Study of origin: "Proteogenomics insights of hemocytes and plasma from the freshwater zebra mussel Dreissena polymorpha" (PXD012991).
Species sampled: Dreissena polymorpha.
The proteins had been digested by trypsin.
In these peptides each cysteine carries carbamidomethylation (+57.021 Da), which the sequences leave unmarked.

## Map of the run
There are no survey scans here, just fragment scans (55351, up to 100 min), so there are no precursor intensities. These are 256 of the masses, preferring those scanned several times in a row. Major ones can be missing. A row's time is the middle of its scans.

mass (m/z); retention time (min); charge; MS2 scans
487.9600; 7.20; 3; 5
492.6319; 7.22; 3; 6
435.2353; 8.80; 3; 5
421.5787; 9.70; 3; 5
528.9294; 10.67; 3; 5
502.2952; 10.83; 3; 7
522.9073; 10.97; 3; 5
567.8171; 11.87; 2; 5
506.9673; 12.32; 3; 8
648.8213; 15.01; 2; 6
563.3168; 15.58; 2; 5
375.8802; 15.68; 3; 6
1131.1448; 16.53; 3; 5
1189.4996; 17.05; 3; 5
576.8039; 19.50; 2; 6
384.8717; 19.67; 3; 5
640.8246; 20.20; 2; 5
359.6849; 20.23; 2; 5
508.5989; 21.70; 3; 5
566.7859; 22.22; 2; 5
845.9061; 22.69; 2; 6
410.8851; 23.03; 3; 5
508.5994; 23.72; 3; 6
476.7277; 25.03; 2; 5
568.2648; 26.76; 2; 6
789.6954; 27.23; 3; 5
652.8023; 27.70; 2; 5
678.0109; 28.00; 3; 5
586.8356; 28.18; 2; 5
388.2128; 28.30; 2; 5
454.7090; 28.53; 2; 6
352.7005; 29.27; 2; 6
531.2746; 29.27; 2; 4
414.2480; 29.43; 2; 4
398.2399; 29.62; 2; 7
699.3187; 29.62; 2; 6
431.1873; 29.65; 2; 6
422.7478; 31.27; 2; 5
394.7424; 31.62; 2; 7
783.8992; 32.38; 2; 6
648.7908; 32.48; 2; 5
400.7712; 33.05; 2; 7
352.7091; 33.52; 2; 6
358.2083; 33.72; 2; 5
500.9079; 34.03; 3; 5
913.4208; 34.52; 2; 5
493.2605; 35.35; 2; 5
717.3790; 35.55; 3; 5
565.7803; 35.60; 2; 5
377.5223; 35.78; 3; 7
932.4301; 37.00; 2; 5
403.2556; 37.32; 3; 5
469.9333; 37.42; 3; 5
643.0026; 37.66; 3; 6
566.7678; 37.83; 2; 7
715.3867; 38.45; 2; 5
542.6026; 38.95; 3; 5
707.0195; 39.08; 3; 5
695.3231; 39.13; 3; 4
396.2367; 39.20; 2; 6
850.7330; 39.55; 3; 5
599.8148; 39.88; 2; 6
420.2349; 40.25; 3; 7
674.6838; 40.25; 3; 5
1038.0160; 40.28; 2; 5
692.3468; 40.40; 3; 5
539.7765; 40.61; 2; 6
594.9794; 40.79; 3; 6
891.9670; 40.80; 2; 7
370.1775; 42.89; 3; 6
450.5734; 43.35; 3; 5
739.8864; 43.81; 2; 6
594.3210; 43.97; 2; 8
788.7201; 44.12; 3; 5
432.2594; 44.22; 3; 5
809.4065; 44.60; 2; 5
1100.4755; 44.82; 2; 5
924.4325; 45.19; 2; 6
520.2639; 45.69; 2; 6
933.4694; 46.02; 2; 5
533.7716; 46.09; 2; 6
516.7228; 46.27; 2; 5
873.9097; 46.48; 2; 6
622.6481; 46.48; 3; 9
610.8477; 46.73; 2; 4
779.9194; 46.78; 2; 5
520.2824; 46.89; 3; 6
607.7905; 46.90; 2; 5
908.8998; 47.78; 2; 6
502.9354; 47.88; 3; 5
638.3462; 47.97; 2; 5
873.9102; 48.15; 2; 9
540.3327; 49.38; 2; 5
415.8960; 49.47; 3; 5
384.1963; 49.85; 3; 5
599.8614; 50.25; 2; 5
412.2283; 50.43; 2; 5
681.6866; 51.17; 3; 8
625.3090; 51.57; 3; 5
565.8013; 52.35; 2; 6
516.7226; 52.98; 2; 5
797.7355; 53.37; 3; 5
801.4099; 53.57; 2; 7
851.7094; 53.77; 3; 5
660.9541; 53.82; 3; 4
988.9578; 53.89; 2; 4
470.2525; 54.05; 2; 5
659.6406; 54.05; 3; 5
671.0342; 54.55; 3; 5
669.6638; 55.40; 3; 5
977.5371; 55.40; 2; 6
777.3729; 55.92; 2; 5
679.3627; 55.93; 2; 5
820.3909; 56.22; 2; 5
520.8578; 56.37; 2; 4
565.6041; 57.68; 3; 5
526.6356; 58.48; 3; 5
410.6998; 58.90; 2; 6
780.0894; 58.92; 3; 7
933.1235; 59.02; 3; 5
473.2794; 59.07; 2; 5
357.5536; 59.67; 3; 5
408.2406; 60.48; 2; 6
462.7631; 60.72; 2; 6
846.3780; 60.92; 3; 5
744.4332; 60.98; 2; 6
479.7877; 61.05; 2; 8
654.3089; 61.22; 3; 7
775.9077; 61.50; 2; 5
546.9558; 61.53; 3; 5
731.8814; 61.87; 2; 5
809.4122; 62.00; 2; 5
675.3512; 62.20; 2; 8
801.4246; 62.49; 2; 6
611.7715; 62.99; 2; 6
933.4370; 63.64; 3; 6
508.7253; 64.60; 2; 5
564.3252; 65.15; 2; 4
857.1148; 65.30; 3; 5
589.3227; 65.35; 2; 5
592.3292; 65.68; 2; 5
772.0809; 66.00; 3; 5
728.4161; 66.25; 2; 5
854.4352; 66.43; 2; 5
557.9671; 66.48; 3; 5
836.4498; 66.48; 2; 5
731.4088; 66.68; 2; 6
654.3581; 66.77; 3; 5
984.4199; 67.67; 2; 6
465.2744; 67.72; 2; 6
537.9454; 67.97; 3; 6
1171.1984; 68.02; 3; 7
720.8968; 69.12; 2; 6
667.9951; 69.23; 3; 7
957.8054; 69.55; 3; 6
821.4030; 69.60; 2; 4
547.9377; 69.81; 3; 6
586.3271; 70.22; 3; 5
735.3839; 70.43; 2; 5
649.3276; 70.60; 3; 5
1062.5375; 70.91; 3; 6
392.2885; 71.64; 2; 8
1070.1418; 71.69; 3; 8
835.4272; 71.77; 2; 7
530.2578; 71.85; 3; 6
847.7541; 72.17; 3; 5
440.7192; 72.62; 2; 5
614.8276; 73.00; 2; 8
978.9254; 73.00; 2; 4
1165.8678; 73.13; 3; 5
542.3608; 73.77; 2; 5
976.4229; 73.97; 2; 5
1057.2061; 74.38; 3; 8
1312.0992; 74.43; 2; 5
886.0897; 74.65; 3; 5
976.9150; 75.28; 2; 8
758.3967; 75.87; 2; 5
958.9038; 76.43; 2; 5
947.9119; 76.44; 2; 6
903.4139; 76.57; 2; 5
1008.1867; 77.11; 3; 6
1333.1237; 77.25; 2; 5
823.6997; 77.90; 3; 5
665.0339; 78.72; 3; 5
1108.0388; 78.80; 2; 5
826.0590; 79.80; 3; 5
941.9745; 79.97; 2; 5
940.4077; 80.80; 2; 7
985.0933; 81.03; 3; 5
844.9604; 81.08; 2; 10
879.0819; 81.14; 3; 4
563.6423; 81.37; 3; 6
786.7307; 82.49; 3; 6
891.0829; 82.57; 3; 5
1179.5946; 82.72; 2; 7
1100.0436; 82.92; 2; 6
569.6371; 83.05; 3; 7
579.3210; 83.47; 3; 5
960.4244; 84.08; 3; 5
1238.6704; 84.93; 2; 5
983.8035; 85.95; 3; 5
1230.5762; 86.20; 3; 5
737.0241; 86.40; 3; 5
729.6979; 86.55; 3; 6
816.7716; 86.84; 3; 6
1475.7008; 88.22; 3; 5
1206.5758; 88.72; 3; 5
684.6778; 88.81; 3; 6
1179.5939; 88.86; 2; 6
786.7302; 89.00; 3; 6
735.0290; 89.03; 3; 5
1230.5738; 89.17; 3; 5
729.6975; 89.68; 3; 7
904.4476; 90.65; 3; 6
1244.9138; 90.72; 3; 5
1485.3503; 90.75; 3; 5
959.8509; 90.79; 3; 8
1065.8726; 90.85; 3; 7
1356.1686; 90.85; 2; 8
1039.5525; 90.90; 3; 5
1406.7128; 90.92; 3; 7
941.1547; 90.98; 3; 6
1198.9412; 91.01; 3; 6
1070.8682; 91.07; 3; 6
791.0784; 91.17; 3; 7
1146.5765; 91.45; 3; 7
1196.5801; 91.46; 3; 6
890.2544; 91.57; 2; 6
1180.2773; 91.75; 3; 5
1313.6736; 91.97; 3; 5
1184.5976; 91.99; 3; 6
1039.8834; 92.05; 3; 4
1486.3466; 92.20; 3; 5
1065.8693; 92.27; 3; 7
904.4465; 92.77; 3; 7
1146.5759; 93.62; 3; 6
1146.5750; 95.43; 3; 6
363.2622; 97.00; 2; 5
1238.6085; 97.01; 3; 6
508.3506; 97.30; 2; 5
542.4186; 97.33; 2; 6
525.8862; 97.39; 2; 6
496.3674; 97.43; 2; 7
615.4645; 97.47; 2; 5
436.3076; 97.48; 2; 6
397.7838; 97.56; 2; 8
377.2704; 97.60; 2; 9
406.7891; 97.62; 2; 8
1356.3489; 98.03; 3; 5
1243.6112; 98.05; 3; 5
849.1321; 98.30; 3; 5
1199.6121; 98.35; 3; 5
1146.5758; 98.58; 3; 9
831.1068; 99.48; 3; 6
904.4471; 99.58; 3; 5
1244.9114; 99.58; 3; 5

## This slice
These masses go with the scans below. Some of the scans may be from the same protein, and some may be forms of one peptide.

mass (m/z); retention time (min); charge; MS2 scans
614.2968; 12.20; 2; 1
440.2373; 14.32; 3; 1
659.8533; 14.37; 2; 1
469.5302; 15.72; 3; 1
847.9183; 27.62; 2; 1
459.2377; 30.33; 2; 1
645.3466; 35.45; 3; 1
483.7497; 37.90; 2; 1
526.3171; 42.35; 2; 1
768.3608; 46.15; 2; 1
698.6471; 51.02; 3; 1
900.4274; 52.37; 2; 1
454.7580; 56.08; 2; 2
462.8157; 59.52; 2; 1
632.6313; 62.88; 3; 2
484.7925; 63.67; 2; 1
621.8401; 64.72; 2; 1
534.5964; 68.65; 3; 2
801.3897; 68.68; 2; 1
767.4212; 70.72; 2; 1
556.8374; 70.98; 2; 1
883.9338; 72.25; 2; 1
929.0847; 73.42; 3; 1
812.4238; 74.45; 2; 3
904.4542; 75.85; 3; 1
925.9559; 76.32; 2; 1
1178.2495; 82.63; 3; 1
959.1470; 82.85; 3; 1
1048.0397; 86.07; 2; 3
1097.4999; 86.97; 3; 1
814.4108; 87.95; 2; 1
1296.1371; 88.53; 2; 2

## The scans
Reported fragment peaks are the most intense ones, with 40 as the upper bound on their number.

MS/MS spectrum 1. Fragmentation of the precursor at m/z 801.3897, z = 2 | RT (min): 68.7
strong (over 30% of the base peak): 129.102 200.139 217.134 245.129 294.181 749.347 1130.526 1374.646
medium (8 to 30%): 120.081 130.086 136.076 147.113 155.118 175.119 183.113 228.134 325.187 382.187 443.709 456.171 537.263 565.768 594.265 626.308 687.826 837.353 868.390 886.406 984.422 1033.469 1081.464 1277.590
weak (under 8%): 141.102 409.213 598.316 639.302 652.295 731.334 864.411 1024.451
Assignments:
m/z 147.113: y1
m/z 294.181: y2
m/z 409.213: y3
m/z 537.263: y4
m/z 652.295: y5
m/z 749.347: y6
m/z 886.406: y7
m/z 443.709: y7(2+)
m/z 1033.469: y8
m/z 1130.526: y9
m/z 565.768: y9(2+)
m/z 1277.590: y10
m/z 639.302: y10(2+)
m/z 1374.646: y11
m/z 687.826: y11(2+)
m/z 228.134: b2
m/z 325.187: b3
m/z 129.102: y1-H2O
m/z 130.086: y1-NH3
m/z 731.334: y6-H2O
m/z 868.390: y7-H2O
m/z 200.139: a2
m/z 217.134: int. PF-CO
m/z 245.129: int. PF
m/z 382.187: int. PFH
m/z 456.171: int. PDQD
m/z 594.265: int. PFHPD
m/z 626.308: int. PFPFH
m/z 120.081: Imm-F
Possible sequences:
1. NLPFPFHPDQDFK, 0.99
From: Galectin (DPMN_087445, A0A9D4KU84)

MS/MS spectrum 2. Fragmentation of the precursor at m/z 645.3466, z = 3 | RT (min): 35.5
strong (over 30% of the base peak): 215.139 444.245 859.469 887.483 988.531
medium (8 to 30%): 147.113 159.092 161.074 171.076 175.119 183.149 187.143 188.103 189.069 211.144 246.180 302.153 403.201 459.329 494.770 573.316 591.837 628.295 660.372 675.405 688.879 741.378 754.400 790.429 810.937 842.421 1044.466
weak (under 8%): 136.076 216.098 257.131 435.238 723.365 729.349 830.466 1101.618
Assignments:
m/z 175.119: y1
m/z 591.837: y12(2+)
m/z 660.372: y13(2+)
m/z 688.879: y14(2+)
m/z 754.400: y15(2+)
m/z 810.937: y16(2+)
m/z 859.469: y17(2+)
m/z 573.316: y17(3+)
m/z 216.098: b2
m/z 188.103: a2
m/z 302.153: int. LMG
Possible sequences:
1. NTPLMGHGGLSAGAQRPLR at M+1, 0.90
From: phosphatidylinositol-3,4,5-trisphosphate 5-phosphatase (DPMN_132878, A0A9D4J9A1)

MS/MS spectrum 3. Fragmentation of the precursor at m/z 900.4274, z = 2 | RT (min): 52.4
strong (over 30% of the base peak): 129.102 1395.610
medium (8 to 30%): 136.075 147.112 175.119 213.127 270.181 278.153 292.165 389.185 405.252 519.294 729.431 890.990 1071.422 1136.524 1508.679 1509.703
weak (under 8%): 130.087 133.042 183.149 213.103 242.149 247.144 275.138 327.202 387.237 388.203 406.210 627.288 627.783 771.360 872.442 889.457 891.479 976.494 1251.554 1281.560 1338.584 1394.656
Assignments:
m/z 147.112: y1
m/z 278.153: y2
m/z 406.210: y3
m/z 519.294: y4
m/z 729.431: y6
m/z 889.457: y7
m/z 976.494: y8
m/z 1136.524: y9
m/z 1251.554: y10
m/z 1338.584: y11
m/z 1395.610: y12
m/z 1508.679: y13
m/z 292.165: b2
m/z 405.252: b3
m/z 1071.422: b9
m/z 1281.560: b11
m/z 1394.656: b12
m/z 129.102: y1-H2O
m/z 130.087: y1-NH3
m/z 388.203: y3-H2O
m/z 389.185: y3-NH3
m/z 872.442: y7-NH3
m/z 275.138: b2-NH3
m/z 387.237: b3-H2O
m/z 242.149: int. LQ
m/z 133.042: Imm-C(cam)
m/z 136.075: Imm-Y
Possible sequences:
1. YKLGSDCSCPILQMK, 0.99
From: Uncharacterized protein (DPMN_108189, A0A9D4QKP6)

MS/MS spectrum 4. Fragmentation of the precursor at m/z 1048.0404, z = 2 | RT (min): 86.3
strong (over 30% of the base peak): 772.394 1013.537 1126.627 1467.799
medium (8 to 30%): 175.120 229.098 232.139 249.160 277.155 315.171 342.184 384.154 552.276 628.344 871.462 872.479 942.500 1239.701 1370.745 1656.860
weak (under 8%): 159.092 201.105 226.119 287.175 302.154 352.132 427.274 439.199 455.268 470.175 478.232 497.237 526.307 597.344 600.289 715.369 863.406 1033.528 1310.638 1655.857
Assignments:
m/z 175.120: y1
m/z 232.139: y2
m/z 628.344: y6
m/z 1239.701: y13
m/z 1370.745: y14
m/z 1467.799: y15
m/z 1655.857: y17
m/z 277.155: b2
m/z 497.237: b4
m/z 249.160: a2
m/z 352.132: int. YGM
m/z 384.154: int. YYG
m/z 1656.860: y17 isotope
Possible sequences:
1. LYYGMPMSLAAVGLPGLEGR, 0.90
From: Uncharacterized protein (DPMN_108189, A0A9D4QKP6)

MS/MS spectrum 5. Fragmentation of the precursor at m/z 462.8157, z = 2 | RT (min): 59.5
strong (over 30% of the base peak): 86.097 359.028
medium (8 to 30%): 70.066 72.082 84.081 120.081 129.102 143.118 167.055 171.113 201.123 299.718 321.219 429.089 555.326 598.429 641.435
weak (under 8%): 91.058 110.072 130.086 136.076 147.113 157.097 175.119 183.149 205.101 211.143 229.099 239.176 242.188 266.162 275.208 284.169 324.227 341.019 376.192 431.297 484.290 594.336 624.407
Assignments:
m/z 147.113: y1
m/z 431.297: y3
m/z 641.435: y5
m/z 321.219: y5(2+)
m/z 171.113: b2
m/z 129.102: y1-H2O
m/z 130.086: y1-NH3
m/z 624.407: y5-NH3
m/z 143.118: a2
m/z 183.149: int. IP-CO
m/z 211.143: int. IP
m/z 324.227: int. IPL
m/z 70.066: Imm-P
m/z 72.082: Imm-V
m/z 84.081: Imm-K-NH3
m/z 86.097: Imm-L/I
Possible sequences:
1. AVIPLLK(carb)K, 0.75
2. anything else, 0.25
From: Glycoside hydrolase family 38 N-terminal domain-containing protein (DPMN_140453, A0A9D4JLR3), if the peptide is right

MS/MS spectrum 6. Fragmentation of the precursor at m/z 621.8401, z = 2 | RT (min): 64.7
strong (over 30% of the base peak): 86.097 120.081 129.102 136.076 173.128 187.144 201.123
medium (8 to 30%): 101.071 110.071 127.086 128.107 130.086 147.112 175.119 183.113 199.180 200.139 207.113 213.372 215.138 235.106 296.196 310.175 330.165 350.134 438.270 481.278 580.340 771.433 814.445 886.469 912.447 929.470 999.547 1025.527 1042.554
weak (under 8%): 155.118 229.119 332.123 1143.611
Assignments:
m/z 147.112: y1
m/z 310.175: y2
m/z 481.278: y3
m/z 580.340: y4
m/z 814.445: y6
m/z 929.470: y7
m/z 1042.554: y8
m/z 1143.611: y9
m/z 201.123: b2
m/z 129.102: y1-H2O
m/z 130.086: y1-NH3
m/z 912.447: y7-NH3
m/z 1025.527: y8-NH3
m/z 183.113: b2-H2O
m/z 296.196: b3-H2O
m/z 173.128: a2
m/z 187.144: int. TL-CO
m/z 207.113: int. SF-CO
m/z 215.138: int. TL
m/z 229.119: int. LD
m/z 235.106: int. SF
m/z 330.165: int. TLD
m/z 332.123: int. DSF-H2O
m/z 350.134: int. DSF
m/z 86.097: Imm-L/I
m/z 120.081: Imm-F
m/z 136.076: Imm-Y
Possible sequences:
1. VTLDSFVK(carb)YK, 0.90
From: Uncharacterized protein (DPMN_108189, A0A9D4QKP6)

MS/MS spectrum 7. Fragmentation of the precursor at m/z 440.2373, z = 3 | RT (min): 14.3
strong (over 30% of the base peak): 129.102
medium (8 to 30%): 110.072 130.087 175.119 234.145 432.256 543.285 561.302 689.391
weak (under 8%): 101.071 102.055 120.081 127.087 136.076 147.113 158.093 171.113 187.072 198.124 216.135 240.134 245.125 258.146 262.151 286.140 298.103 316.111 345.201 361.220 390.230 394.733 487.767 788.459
Assignments:
m/z 175.119: y1
m/z 262.151: y2
m/z 361.220: y3
m/z 432.256: y4
m/z 561.302: y5
m/z 689.391: y6
m/z 345.201: y6(2+)
m/z 788.459: y7
m/z 394.733: y7(2+)
m/z 487.767: y9(2+)
m/z 216.135: b2
m/z 158.093: y1-NH3
m/z 245.125: y2-NH3
m/z 543.285: y5-H2O
m/z 198.124: b2-H2O
m/z 240.134: int. AVS-H2O
m/z 258.146: int. AVS
m/z 286.140: int. GEV
m/z 298.103: int. EGE-H2O
m/z 316.111: int. EGE
m/z 102.055: Imm-E
Possible sequences:
1. SKEGEVKEAVSR, 0.98
From: Tumor susceptibility gene 101 protein (DPMN_044581, A0A9D4HWL2)

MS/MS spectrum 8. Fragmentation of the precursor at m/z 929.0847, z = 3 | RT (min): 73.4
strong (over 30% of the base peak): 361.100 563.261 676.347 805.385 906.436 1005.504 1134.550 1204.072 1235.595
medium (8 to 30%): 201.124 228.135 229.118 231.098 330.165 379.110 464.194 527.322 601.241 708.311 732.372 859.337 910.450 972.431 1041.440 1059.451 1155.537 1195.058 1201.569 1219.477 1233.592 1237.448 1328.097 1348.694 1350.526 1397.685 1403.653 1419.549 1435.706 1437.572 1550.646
Assignments:
m/z 464.194: y3
m/z 563.261: y4
m/z 676.347: y5
m/z 805.385: y6
m/z 906.436: y7
m/z 1005.504: y8
m/z 1134.550: y9
m/z 1235.595: y10
m/z 1348.694: y11
m/z 1435.706: y12
m/z 1155.537: y19(2+)
m/z 1204.072: y20(2+)
m/z 379.110: b3
m/z 1237.448: b10
m/z 1350.526: b11
m/z 1437.572: b12
m/z 1550.646: b13
m/z 330.165: y5-NH3(2+)
m/z 1195.058: y20-H2O(2+)
m/z 361.100: b3-H2O
m/z 1419.549: b12-H2O
m/z 201.124: int. IS
m/z 229.118: int. DI
m/z 231.098: int. TE
Possible sequences:
1. MSCPSCQDRDISITEVTELVCER, 0.99
From: Uncharacterized protein (DPMN_108189, A0A9D4QKP6)

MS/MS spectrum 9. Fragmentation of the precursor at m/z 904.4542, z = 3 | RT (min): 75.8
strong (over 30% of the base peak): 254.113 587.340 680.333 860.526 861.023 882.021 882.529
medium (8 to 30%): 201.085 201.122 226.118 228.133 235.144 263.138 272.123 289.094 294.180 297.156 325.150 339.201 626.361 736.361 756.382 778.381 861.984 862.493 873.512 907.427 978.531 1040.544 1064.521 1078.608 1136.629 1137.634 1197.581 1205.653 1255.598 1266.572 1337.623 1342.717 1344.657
Assignments:
m/z 587.340: y5
m/z 978.531: y8
m/z 1205.653: y10
m/z 1342.717: y11
m/z 861.984: y15(2+)
m/z 1040.544: y18(2+)
m/z 201.085: b2
m/z 272.123: b3
m/z 254.113: b3-H2O
m/z 325.150: b4-H2O
m/z 862.493: y15(2+) isotope
Possible sequences:
1. EAAACQENNPLGLHQVMFIPTIEK at M+1, 0.90
From: Acyl-coenzyme A oxidase (DPMN_183113, A0A9D4DHL7)

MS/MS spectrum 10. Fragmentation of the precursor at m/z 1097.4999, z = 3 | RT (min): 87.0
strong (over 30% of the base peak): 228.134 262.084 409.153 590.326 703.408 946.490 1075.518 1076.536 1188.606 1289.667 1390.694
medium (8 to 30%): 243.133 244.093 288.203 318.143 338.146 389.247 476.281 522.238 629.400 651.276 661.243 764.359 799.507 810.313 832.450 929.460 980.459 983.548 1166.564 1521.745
Assignments:
m/z 288.203: y2
m/z 389.247: y3
m/z 476.281: y4
m/z 590.326: y5
m/z 703.408: y6
m/z 832.450: y7
m/z 946.490: y8
m/z 1075.518: y9
m/z 1188.606: y10
m/z 1289.667: y11
m/z 1390.694: y12
m/z 1521.745: y13
m/z 262.084: b2
m/z 409.153: b3
m/z 522.238: b4
m/z 651.276: b5
m/z 764.359: b6
m/z 929.460: y8-NH3
m/z 228.134: int. LN
m/z 243.133: int. IE
m/z 244.093: int. DQ
m/z 661.243: int. PSMTED
Possible sequences:
1. TCFIELDTPSMTEDQMTTLENELNSTIR at M+1, 0.85
2. TCFIELDTPSMTEDQ(deam)MTTLENELNSTIR, 0.10
From: Threonyl/alanyl tRNA synthetase SAD domain-containing protein (DPMN_074236, A0A9D3YHB1)

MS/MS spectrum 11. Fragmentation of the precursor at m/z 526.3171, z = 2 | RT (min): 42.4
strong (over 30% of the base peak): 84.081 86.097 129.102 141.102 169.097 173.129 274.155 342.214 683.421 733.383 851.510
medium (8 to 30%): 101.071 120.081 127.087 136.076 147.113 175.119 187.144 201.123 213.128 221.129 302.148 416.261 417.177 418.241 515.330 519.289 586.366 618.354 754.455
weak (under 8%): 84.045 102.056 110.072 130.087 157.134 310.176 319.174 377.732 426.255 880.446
Assignments:
m/z 175.119: y1
m/z 416.261: y3
m/z 515.330: y4
m/z 586.366: y5
m/z 683.421: y6
m/z 342.214: y6(2+)
m/z 754.455: y7
m/z 377.732: y7(2+)
m/z 851.510: y8
m/z 426.255: y8(2+)
m/z 201.123: b2
m/z 519.289: b6-H2O
m/z 618.354: b7-H2O
m/z 173.129: a2
m/z 141.102: int. PA-CO
m/z 169.097: int. PA
m/z 84.045: Imm-Q-NH3
m/z 86.097: Imm-L/I
m/z 101.071: Imm-Q
Possible sequences:
1. TVPAPAVQIR, 0.99
From: Uncharacterized protein (DPMN_108189, A0A9D4QKP6)

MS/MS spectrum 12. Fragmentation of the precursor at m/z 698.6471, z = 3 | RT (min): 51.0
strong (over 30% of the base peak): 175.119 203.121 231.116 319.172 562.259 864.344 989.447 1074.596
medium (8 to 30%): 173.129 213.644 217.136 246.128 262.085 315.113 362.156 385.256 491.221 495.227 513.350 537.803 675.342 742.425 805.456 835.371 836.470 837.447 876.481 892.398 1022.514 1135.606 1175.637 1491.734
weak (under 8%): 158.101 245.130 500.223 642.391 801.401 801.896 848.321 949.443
Assignments:
m/z 175.119: y1
m/z 319.172: y3
m/z 491.221: y5
m/z 562.259: y6
m/z 675.342: y7
m/z 835.371: y8
m/z 892.398: y9
m/z 989.447: y10
m/z 495.227: y10(2+)
m/z 500.223: b5
m/z 864.344: b8
m/z 315.113: int. PGC
Possible sequences:
1. YGHAACFGLQPGCLAGDGSR, 0.99
From: Peptidase M3A/M3B catalytic domain-containing protein (DPMN_137529, A0A9D4G236)
Probable co-eluting peptide: MVMIQDSNTPTAYEKPLR (3+, m/z 698.68): b2 231.116, b3 362.156, y3 385.256, y4 513.350, y5 642.391, y6 805.456, y9 1074.596, y10 1175.637, y13 1491.734

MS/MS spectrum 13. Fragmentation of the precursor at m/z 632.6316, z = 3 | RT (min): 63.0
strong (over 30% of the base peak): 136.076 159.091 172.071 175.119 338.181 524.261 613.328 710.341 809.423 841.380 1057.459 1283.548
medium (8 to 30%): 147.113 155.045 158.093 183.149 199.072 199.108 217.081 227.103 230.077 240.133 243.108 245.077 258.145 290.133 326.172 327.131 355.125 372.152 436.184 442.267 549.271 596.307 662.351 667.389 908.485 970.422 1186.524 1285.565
Assignments:
m/z 175.119: y1
m/z 338.181: y2
m/z 524.261: y3
m/z 710.341: y4
m/z 841.380: y5
m/z 970.422: y6
m/z 1057.459: y7
m/z 1283.548: y9
m/z 172.071: b2
m/z 243.108: b3
m/z 372.152: b4
m/z 613.328: b6
m/z 158.093: y1-NH3
m/z 155.045: b2-NH3
m/z 355.125: b4-NH3
m/z 596.307: b6-NH3
m/z 199.072: int. ES-H2O
m/z 199.108: int. PE-CO
m/z 217.081: int. ES
m/z 227.103: int. PE
m/z 240.133: int. EK-H2O
m/z 258.145: int. EK
m/z 442.267: int. AEKI
m/z 136.076: Imm-Y
m/z 159.091: Imm-W
Possible sequences:
1. GNAEKIPESEMWWYR, 0.99
From: Uncharacterized protein (DPMN_108189, A0A9D4QKP6)

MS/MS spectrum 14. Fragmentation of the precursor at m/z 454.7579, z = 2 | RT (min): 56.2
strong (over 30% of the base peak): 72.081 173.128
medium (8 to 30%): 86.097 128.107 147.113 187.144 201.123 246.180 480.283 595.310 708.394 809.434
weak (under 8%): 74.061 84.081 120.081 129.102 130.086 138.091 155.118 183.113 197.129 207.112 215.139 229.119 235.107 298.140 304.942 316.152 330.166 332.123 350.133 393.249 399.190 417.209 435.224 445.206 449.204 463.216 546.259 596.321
Relative to scan 6, the neutral mass is about 334.16 Da lighter. Shared peaks include that scan's b2 and y1. Shifted by that mass: that scan's y4 to 246.180 (y2 here), y6 to 480.283 (y4 here), y7 to 595.310 (y5 here), y8 to 708.394 (y6 here), y9 to 809.434 (y7 here).
Assignments:
m/z 147.113: y1
m/z 246.180: y2
m/z 393.249: y3
m/z 480.283: y4
m/z 595.310: y5
m/z 708.394: y6
m/z 809.434: y7
m/z 201.123: b2
m/z 129.102: y1-H2O
m/z 130.086: y1-NH3
m/z 183.113: b2-H2O
m/z 173.128: a2
m/z 187.144: int. TL-CO
m/z 197.129: int. TL-H2O
m/z 207.112: int. SF-CO
m/z 215.139: int. TL
m/z 229.119: int. LD
m/z 235.107: int. SF
m/z 298.140: int. LDS-H2O
m/z 316.152: int. LDS
m/z 330.166: int. TLD
m/z 332.123: int. DSF-H2O
m/z 350.133: int. DSF
m/z 449.204: int. DSFV
m/z 463.216: int. LDSF
m/z 72.081: Imm-V
m/z 74.061: Imm-T
m/z 84.081: Imm-K-NH3
m/z 86.097: Imm-L/I
m/z 120.081: Imm-F
Possible sequences:
1. VTLDSFVK, 0.99
From: Uncharacterized protein (DPMN_108189, A0A9D4QKP6)

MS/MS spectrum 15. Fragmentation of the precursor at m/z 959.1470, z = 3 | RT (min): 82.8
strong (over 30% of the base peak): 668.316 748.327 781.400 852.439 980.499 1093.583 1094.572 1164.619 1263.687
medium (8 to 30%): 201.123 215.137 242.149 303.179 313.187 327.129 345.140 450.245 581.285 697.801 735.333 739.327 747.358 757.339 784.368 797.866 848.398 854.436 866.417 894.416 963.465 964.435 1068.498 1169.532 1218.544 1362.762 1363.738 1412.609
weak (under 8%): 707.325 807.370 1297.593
Assignments:
m/z 303.179: y3
m/z 450.245: y4
m/z 581.285: y5
m/z 668.316: y6
m/z 781.400: y7
m/z 852.439: y8
m/z 980.499: y9
m/z 1093.583: y10
m/z 1164.619: y11
m/z 1263.687: y12
m/z 1362.762: y13
m/z 747.358: b7
m/z 894.416: b8
m/z 1068.498: b10
m/z 1169.532: b11
m/z 1297.593: b12
m/z 1412.609: b13
m/z 757.339: b14(2+)
m/z 963.465: y9-NH3
m/z 964.435: b9-NH3
m/z 697.801: b13-H2O(2+)
m/z 748.327: b14-H2O(2+)
m/z 797.866: b15-H2O(2+)
m/z 201.123: int. TV
m/z 242.149: int. LQ
m/z 313.187: int. ALQ
m/z 327.129: int. TQD-H2O
m/z 345.140: int. TQD
Possible sequences:
1. QRNSFGGFSSTQDTVVALQALSMFGAR, 0.99
From: Uncharacterized protein (DPMN_108189, A0A9D4QKP6)

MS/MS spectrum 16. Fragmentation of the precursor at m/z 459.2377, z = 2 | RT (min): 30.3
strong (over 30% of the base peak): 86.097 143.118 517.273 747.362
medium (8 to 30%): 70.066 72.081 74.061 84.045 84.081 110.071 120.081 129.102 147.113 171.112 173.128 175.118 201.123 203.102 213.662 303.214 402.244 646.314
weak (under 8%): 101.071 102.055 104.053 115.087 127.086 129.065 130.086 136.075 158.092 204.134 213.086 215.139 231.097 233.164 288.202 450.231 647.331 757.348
Assignments:
m/z 175.118: y1
m/z 288.202: y2
m/z 402.244: y3
m/z 646.314: y5
m/z 747.362: y6
m/z 171.112: b2
m/z 158.092: y1-NH3
m/z 143.118: a2
m/z 450.231: prec-H2O(2+)
m/z 173.128: int. VT-CO
m/z 201.123: int. VT
m/z 72.081: Imm-V
m/z 74.061: Imm-T
m/z 84.045: Imm-E-H2O
m/z 86.097: Imm-L/I
m/z 102.055: Imm-E
Possible sequences:
1. AVTDENIR, 0.80
2. anything else, 0.20
From: B box-type domain-containing protein (DPMN_061979, A0A9D4HHN8), if the peptide is right

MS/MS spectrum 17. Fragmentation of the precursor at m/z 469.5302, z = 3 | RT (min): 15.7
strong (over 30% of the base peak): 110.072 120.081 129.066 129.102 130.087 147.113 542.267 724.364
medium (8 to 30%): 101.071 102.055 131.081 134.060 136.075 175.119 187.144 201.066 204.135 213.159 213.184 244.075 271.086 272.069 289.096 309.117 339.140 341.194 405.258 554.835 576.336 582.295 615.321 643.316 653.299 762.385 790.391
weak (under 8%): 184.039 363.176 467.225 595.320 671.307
Assignments: none
Possible sequences: unassigned

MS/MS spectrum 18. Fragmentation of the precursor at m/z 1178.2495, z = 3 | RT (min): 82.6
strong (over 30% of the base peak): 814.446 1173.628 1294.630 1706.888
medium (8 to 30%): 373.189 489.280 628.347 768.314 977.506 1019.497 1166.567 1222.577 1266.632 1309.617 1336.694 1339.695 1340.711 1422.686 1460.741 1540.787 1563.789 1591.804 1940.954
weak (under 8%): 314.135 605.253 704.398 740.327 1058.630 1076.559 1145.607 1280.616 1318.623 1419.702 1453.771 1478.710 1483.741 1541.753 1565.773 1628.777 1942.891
Assignments:
m/z 489.280: y4
m/z 814.446: y7
m/z 977.506: y8
m/z 1076.559: y9
m/z 1173.628: y10
m/z 1336.694: y11
m/z 1483.741: y12
m/z 1540.787: y13
m/z 1940.954: y17
m/z 373.189: b3
m/z 1019.497: b8
m/z 1166.567: b9
m/z 1294.630: b10
m/z 1478.710: b12
m/z 1591.804: b13
m/z 1565.773: b27(2+)
m/z 1266.632: a10
m/z 314.135: int. PDT
Possible sequences:
1. MIQVEFDRFQPSLPDTSGFYPVYPLDSVQR at M+1, 0.99
From: Glycoside hydrolase family 38 N-terminal domain-containing protein (DPMN_140453, A0A9D4JLR3)

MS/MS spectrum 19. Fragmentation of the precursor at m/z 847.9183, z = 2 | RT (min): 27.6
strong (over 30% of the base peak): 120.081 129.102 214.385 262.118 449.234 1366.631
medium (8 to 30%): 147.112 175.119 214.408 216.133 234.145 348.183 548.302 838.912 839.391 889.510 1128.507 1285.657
Assignments:
m/z 147.112: y1
m/z 234.145: y2
m/z 348.183: y3
m/z 449.234: y4
m/z 548.302: y5
m/z 889.510: y8
m/z 1285.657: y12
m/z 262.118: b2
m/z 129.102: y1-H2O
m/z 216.133: y2-H2O
m/z 838.912: prec-NH3(2+)
m/z 120.081: Imm-F
Possible sequences:
1. FNFSGDHNKVVTNSK at M+1, 0.99
From: Galectin (DPMN_087445, A0A9D4KU84)

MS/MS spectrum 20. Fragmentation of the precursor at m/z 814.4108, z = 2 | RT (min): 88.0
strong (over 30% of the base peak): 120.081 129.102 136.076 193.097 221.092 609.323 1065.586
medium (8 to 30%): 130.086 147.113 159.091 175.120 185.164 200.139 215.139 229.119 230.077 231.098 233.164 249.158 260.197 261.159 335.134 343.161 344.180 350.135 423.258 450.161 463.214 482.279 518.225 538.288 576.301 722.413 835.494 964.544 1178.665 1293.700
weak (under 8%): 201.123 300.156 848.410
Assignments:
m/z 147.113: y1
m/z 260.197: y2
m/z 423.258: y3
m/z 538.288: y4
m/z 609.323: y5
m/z 722.413: y6
m/z 835.494: y7
m/z 964.544: y8
m/z 1065.586: y9
m/z 1178.665: y10
m/z 1293.700: y11
m/z 221.092: b2
m/z 335.134: b3
m/z 450.161: b4
m/z 129.102: y1-H2O
m/z 130.086: y1-NH3
m/z 193.097: a2
m/z 201.123: int. DL-CO
m/z 215.139: int. LT
m/z 229.119: int. DL
m/z 230.077: int. ND
m/z 231.098: int. TE
m/z 300.156: int. IAD
m/z 343.161: int. NDL
m/z 344.180: int. LTE
m/z 350.135: int. ADY
m/z 136.076: Imm-Y
Possible sequences:
1. GYNDLTELIADYIK, 0.99
From: phosphatidylinositol-3,4,5-trisphosphate 5-phosphatase (DPMN_132878, A0A9D4J9A1)

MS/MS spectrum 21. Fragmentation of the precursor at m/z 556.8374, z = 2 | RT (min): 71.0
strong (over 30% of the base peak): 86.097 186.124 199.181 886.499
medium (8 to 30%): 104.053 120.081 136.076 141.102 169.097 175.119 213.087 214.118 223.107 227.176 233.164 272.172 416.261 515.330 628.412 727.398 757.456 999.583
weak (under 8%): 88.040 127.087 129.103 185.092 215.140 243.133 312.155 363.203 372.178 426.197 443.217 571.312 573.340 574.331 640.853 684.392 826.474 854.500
Assignments:
m/z 175.119: y1
m/z 416.261: y3
m/z 515.330: y4
m/z 628.412: y5
m/z 757.456: y6
m/z 886.499: y7
m/z 999.583: y8
m/z 227.176: b2
m/z 199.181: a2
m/z 215.140: int. LE-CO
m/z 243.133: int. LE
m/z 372.178: int. LEE
m/z 86.097: Imm-L/I
Possible sequences:
1. ILEELVQLR, 0.99
From: Peptidase M3A/M3B catalytic domain-containing protein (DPMN_137529, A0A9D4G236)

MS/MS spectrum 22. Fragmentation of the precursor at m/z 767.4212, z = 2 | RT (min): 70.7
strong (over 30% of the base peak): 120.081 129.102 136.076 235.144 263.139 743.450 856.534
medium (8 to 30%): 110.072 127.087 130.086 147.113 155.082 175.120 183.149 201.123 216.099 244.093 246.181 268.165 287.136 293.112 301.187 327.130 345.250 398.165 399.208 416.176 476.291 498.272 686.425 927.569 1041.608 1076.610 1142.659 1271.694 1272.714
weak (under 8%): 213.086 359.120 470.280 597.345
Assignments:
m/z 147.113: y1
m/z 246.181: y2
m/z 345.250: y3
m/z 476.291: y4
m/z 686.425: y6
m/z 743.450: y7
m/z 856.534: y8
m/z 927.569: y9
m/z 1041.608: y10
m/z 1142.659: y11
m/z 1271.694: y12
m/z 263.139: b2
m/z 129.102: y1-H2O
m/z 130.086: y1-NH3
m/z 235.144: a2
m/z 127.087: int. GP-CO
m/z 155.082: int. GP
m/z 216.099: int. TN
m/z 268.165: int. IGP
m/z 287.136: int. TNA
m/z 293.112: int. YE
m/z 399.208: int. GPLM
m/z 416.176: int. ETNA
m/z 136.076: Imm-Y
Possible sequences:
1. VYETNAIGPLMVVK, 0.99
From: C-factor (DPMN_005165, A0A9D4MRM7)

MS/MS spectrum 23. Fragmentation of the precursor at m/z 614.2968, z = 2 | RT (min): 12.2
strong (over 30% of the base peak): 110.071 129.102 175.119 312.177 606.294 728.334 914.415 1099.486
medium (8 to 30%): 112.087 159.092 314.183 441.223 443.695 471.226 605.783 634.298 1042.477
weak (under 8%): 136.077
Assignments:
m/z 175.119: y1
m/z 312.177: y2
m/z 441.223: y3
m/z 728.334: y6
m/z 914.415: y7
m/z 1042.477: y9
m/z 1099.486: y10
m/z 314.183: b4
m/z 605.783: prec-NH3(2+)
m/z 110.071: Imm-H
m/z 112.087: Imm-R-NH3
m/z 159.092: Imm-W
Possible sequences:
1. KGGAWGTEEHR, 0.99
From: Galectin (DPMN_087445, A0A9D4KU84)

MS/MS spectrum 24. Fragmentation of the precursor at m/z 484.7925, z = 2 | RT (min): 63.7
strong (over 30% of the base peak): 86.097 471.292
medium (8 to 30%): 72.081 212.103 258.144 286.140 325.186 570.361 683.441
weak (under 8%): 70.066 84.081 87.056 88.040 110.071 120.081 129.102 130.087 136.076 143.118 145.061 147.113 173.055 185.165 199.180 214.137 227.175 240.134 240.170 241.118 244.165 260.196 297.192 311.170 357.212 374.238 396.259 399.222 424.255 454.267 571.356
Assignments:
m/z 147.113: y1
m/z 260.196: y2
m/z 374.238: y3
m/z 471.292: y4
m/z 570.361: y5
m/z 683.441: y6
m/z 173.055: b2
m/z 286.140: b3
m/z 399.222: b4
m/z 129.102: y1-H2O
m/z 130.087: y1-NH3
m/z 357.212: y3-NH3
m/z 454.267: y4-NH3
m/z 88.040: a1
m/z 145.061: a2
m/z 258.144: a3
m/z 199.180: int. LL-CO
m/z 212.103: int. PN
m/z 227.175: int. LL
m/z 311.170: int. VPN
m/z 325.186: int. PNI
m/z 424.255: int. LVPN
m/z 70.066: Imm-P
m/z 72.081: Imm-V
m/z 84.081: Imm-K-NH3
m/z 86.097: Imm-L/I
m/z 87.056: Imm-N
Possible sequences:
1. DGLLVPNIK, 0.99
From: Dihydrolipoamide acetyltransferase component of pyruvate dehydrogenase complex (DPMN_092180, A0A9D4L3F9)

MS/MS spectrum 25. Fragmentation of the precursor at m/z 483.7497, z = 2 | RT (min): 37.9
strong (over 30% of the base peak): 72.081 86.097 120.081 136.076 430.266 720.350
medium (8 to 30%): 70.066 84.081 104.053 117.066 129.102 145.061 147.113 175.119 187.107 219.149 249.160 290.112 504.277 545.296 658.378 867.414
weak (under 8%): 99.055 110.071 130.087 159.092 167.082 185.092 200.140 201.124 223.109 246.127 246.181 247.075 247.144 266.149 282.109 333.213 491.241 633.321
Assignments:
m/z 175.119: y1
m/z 504.277: y4
m/z 633.321: y5
m/z 720.350: y6
m/z 867.414: y7
m/z 247.144: b2
m/z 219.149: a2
m/z 72.081: Imm-V
m/z 86.097: Imm-L/I
m/z 120.081: Imm-F
Possible sequences:
1. VFSELSER, 0.95
From: Peptidase M3A/M3B catalytic domain-containing protein (DPMN_137529, A0A9D4G236)

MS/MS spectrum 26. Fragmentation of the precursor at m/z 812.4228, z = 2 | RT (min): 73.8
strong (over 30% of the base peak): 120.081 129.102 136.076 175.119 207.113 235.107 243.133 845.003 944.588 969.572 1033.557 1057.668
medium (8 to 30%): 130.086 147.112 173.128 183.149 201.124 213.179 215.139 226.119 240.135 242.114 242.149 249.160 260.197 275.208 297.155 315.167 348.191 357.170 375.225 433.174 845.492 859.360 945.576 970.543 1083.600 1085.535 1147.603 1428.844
Assignments:
m/z 147.112: y1
m/z 260.197: y2
m/z 375.225: y3
m/z 1033.557: y9
m/z 1147.603: y10
m/z 235.107: b2
m/z 348.191: b3
m/z 129.102: y1-H2O
m/z 130.086: y1-NH3
m/z 1083.600: y10-CH4SO
m/z 207.113: a2
m/z 433.174: int. PTSM(ox)
m/z 136.076: Imm-Y
Possible sequences:
1. AYLENPTSM(ox)ILDLK, 0.99
From: Dihydrolipoamide acetyltransferase component of pyruvate dehydrogenase complex (DPMN_092180, A0A9D4L3F9)

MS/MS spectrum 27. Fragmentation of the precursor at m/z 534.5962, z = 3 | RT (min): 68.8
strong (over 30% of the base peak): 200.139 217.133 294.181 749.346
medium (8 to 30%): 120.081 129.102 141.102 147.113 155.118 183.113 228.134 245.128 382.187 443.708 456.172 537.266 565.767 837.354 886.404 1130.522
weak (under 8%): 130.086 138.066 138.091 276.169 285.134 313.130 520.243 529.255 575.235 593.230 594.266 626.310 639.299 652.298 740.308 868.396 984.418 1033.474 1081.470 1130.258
The same neutral mass as scan 1, in a different charge state and at about the same time. Recurring here: scan 1's y5, y6, y7, y7(2+), y8, y9, y9(2+) and y10(2+).
Assignments:
m/z 147.113: y1
m/z 294.181: y2
m/z 537.266: y4
m/z 652.298: y5
m/z 749.346: y6
m/z 886.404: y7
m/z 443.708: y7(2+)
m/z 1033.474: y8
m/z 1130.522: y9
m/z 565.767: y9(2+)
m/z 639.299: y10(2+)
m/z 228.134: b2
m/z 129.102: y1-H2O
m/z 130.086: y1-NH3
m/z 276.169: y2-H2O
m/z 520.243: y4-NH3
m/z 868.396: y7-H2O
m/z 200.139: a2
m/z 217.133: int. PF-CO
m/z 245.128: int. PF
m/z 285.134: int. FH
m/z 382.187: int. PFH
m/z 456.172: int. PDQD
m/z 529.255: int. FPFH
m/z 594.266: int. PFHPD
m/z 626.310: int. PFPFH
m/z 120.081: Imm-F
Possible sequences:
1. NLPFPFHPDQDFK, 0.99
From: Galectin (DPMN_087445, A0A9D4KU84)

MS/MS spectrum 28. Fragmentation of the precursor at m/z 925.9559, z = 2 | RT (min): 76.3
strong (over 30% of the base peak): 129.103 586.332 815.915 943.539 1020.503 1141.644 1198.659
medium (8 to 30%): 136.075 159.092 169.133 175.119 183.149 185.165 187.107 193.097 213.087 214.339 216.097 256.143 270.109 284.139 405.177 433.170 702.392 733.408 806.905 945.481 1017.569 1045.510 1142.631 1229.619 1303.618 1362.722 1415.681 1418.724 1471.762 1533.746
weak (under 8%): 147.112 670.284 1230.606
Assignments:
m/z 175.119: y1
m/z 586.332: y6
m/z 733.408: y7
m/z 943.539: y9
m/z 1141.644: y11
m/z 1198.659: y12
m/z 1418.724: y14
m/z 1533.746: y15
m/z 815.915: y16(2+)
m/z 433.170: b4
m/z 806.905: y16-H2O(2+)
m/z 193.097: a2
m/z 405.177: a4
m/z 213.087: int. PN(deam)
m/z 270.109: int. PN(deam)G
m/z 136.075: Imm-Y
Possible sequences:
1. GYPN(deam)GYGPTPLFPGGLSR, 0.99
From: Glycoside hydrolase family 38 N-terminal domain-containing protein (DPMN_140453, A0A9D4JLR3)

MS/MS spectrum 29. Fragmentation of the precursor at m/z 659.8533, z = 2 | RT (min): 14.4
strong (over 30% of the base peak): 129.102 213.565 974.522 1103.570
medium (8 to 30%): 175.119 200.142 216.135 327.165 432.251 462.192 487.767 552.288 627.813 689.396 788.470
Same neutral mass as scan 7, in a different charge state and at about the same time. The peaks in common include scan 7's b2, y1, y6, y7 and y9(2+).
Assignments:
m/z 175.119: y1
m/z 689.396: y6
m/z 788.470: y7
m/z 974.522: y9
m/z 487.767: y9(2+)
m/z 1103.570: y10
m/z 552.288: y10(2+)
m/z 216.135: b2
m/z 327.165: b3-H2O
Possible sequences:
1. SKEGEVKEAVSR, 0.99
From: Tumor susceptibility gene 101 protein (DPMN_044581, A0A9D4HWL2)

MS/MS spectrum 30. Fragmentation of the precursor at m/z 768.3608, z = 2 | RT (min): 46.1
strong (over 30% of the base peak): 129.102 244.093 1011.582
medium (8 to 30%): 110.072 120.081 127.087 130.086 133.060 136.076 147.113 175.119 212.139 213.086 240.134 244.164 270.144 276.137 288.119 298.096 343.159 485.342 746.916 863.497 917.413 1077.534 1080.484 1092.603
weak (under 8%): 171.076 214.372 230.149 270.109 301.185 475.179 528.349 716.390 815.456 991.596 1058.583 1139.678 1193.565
Assignments:
m/z 147.113: y1
m/z 917.413: y8
m/z 1080.484: y9
m/z 1193.565: y10
m/z 244.093: b2
m/z 343.159: b3
m/z 129.102: y1-H2O
m/z 130.086: y1-NH3
m/z 136.076: Imm-Y
Possible sequences:
1. DQVIYPDSVEDQK, 0.90
From: ABC transporter domain-containing protein (DPMN_091665, A0A9D4QZG1)

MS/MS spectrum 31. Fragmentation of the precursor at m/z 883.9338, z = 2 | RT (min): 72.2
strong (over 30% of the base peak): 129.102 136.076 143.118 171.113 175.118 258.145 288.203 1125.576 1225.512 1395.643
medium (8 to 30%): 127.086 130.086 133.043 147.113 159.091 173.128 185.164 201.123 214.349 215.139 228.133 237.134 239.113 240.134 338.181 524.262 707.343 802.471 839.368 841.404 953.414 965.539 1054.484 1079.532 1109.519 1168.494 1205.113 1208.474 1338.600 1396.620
Assignments:
m/z 175.118: y1
m/z 338.181: y2
m/z 524.262: y3
m/z 839.368: y6
m/z 953.414: y7
m/z 1168.494: y9
m/z 1225.512: y10
m/z 1338.600: y11
m/z 1395.643: y12
m/z 171.113: b2
m/z 258.145: b3
m/z 1208.474: y10-NH3
m/z 240.134: b3-H2O
m/z 143.118: a2
m/z 173.128: int. LS-CO
m/z 201.123: int. LS
m/z 228.133: int. GLG
m/z 136.076: Imm-Y
m/z 159.091: Imm-W
Possible sequences:
1. GLSLGLGNTNGEEWYR at M+1, 0.99
From: Cytochrome P450 (DPMN_000412, A0A9D4MJJ3)

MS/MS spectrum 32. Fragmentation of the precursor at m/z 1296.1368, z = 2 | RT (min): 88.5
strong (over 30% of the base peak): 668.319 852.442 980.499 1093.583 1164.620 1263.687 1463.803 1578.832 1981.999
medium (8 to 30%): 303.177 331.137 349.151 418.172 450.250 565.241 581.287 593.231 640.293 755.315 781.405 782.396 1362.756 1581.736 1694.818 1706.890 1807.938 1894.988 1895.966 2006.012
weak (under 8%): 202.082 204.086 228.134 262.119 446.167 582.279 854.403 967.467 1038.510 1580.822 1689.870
Against scan 15, this peptide measures about 284.16 Da lighter. The peaks in common include that scan's y6, y7, y8, y9, y10, y11, y12 and y13.
Assignments:
m/z 303.177: y3
m/z 450.250: y4
m/z 581.287: y5
m/z 668.319: y6
m/z 781.405: y7
m/z 852.442: y8
m/z 980.499: y9
m/z 1093.583: y10
m/z 1164.620: y11
m/z 1263.687: y12
m/z 1362.756: y13
m/z 1463.803: y14
m/z 1578.832: y15
m/z 1706.890: y16
m/z 1807.938: y17
m/z 1981.999: y19
m/z 202.082: b2
m/z 349.151: b3
m/z 1689.870: y16-NH3
m/z 331.137: b3-H2O
m/z 446.167: b5-NH3
m/z 593.231: b6-NH3
m/z 262.119: int. FGG
Possible sequences:
1. NSFGGFSSTQDTVVALQALSMFGAR, 0.99
From: Uncharacterized protein (DPMN_108189, A0A9D4QKP6)

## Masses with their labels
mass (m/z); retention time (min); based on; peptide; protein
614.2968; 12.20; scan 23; KGGAWGTEEHR; Galectin (A0A9D4KU84)
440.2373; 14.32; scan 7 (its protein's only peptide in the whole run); SKEGEVKEAVSR; Tumor susceptibility gene 101 protein (A0A9D4HWL2) (rests on one peptide)
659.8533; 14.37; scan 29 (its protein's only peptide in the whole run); SKEGEVKEAVSR; Tumor susceptibility gene 101 protein (A0A9D4HWL2) (rests on one peptide)
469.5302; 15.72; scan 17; unassigned; -
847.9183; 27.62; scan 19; FNFSGDHNKVVTNSK at M+1; Galectin (A0A9D4KU84)
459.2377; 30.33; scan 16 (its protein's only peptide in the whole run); AVTDENIR (uncertain); B box-type domain-containing protein (A0A9D4HHN8), if the peptide is right (rests on one peptide)
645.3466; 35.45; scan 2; NTPLMGHGGLSAGAQRPLR at M+1; phosphatidylinositol-3,4,5-trisphosphate 5-phosphatase (A0A9D4J9A1)
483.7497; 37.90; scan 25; VFSELSER; Peptidase M3A/M3B catalytic domain-containing protein (A0A9D4G236)
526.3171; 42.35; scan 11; TVPAPAVQIR; Uncharacterized protein (A0A9D4QKP6)
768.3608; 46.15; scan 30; DQVIYPDSVEDQK; ABC transporter domain-containing protein (A0A9D4QZG1)
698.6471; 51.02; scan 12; YGHAACFGLQPGCLAGDGSR; Peptidase M3A/M3B catalytic domain-containing protein (A0A9D4G236)
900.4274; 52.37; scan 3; YKLGSDCSCPILQMK; Uncharacterized protein (A0A9D4QKP6)
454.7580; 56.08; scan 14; VTLDSFVK; Uncharacterized protein (A0A9D4QKP6)
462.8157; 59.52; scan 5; AVIPLLK(carb)K (uncertain); Glycoside hydrolase family 38 N-terminal domain-containing protein (A0A9D4JLR3), if the peptide is right
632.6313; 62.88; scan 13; GNAEKIPESEMWWYR; Uncharacterized protein (A0A9D4QKP6)
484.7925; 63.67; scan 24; DGLLVPNIK; Dihydrolipoamide acetyltransferase component of pyruvate dehydrogenase complex (A0A9D4L3F9)
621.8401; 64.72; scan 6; VTLDSFVK(carb)YK; Uncharacterized protein (A0A9D4QKP6)
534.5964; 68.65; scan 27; NLPFPFHPDQDFK; Galectin (A0A9D4KU84)
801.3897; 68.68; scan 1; NLPFPFHPDQDFK; Galectin (A0A9D4KU84)
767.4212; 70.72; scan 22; VYETNAIGPLMVVK; C-factor (A0A9D4MRM7)
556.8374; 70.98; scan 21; ILEELVQLR; Peptidase M3A/M3B catalytic domain-containing protein (A0A9D4G236)
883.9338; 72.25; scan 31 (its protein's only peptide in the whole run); GLSLGLGNTNGEEWYR at M+1; Cytochrome P450 (A0A9D4MJJ3) (rests on one peptide)
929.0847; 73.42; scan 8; MSCPSCQDRDISITEVTELVCER; Uncharacterized protein (A0A9D4QKP6)
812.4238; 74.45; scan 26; AYLENPTSM(ox)ILDLK; Dihydrolipoamide acetyltransferase component of pyruvate dehydrogenase complex (A0A9D4L3F9)
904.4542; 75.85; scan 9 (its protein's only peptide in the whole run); EAAACQENNPLGLHQVMFIPTIEK at M+1; Acyl-coenzyme A oxidase (A0A9D4DHL7) (rests on one peptide)
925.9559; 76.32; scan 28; GYPN(deam)GYGPTPLFPGGLSR; Glycoside hydrolase family 38 N-terminal domain-containing protein (A0A9D4JLR3)
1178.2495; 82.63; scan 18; MIQVEFDRFQPSLPDTSGFYPVYPLDSVQR at M+1; Glycoside hydrolase family 38 N-terminal domain-containing protein (A0A9D4JLR3)
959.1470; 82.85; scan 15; QRNSFGGFSSTQDTVVALQALSMFGAR; Uncharacterized protein (A0A9D4QKP6)
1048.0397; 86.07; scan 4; LYYGMPMSLAAVGLPGLEGR; Uncharacterized protein (A0A9D4QKP6)
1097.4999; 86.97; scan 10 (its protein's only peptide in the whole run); TCFIELDTPSMTEDQMTTLENELNSTIR at M+1; Threonyl/alanyl tRNA synthetase SAD domain-containing protein (A0A9D3YHB1) (rests on one peptide)
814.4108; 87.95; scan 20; GYNDLTELIADYIK; phosphatidylinositol-3,4,5-trisphosphate 5-phosphatase (A0A9D4J9A1)
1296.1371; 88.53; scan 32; NSFGGFSSTQDTVVALQALSMFGAR; Uncharacterized protein (A0A9D4QKP6)

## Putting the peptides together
- Scans 1, 19, 23 and 27: 3 peptides of Galectin (DPMN_087445, A0A9D4KU84). These scans cover residues 60-98 of its 146 residues.
- Scans 2 and 20: 2 peptides of phosphatidylinositol-3,4,5-trisphosphate 5-phosphatase (DPMN_132878, A0A9D4J9A1). These scans cover residues 30-43 and 952-970 of its 1287 residues.
- Scans 3, 4, 6, 8, 11, 13, 14, 15 and 32: 9 peptides of Uncharacterized protein (DPMN_108189, A0A9D4QKP6). These scans cover residues 53-72, 91-100, 554-568, 604-630, 861-883 and 913-935 of its 1010 residues.
- Scans 12, 21 and 25: 3 peptides of Peptidase M3A/M3B catalytic domain-containing protein (DPMN_137529, A0A9D4G236). These scans cover residues 239-247, 406-425 and 559-566 of its 667 residues.
- Scans 18 and 28: 2 peptides of Glycoside hydrolase family 38 N-terminal domain-containing protein (DPMN_140453, A0A9D4JLR3). These scans cover residues 234-251 and 437-466 of its 556 residues. Scan 5 may belong here too.
- Scans 24 and 26: 2 peptides of Dihydrolipoamide acetyltransferase component of pyruvate dehydrogenase complex (DPMN_092180, A0A9D4L3F9). These scans cover residues 347-355 and 464-477 of its 477 residues.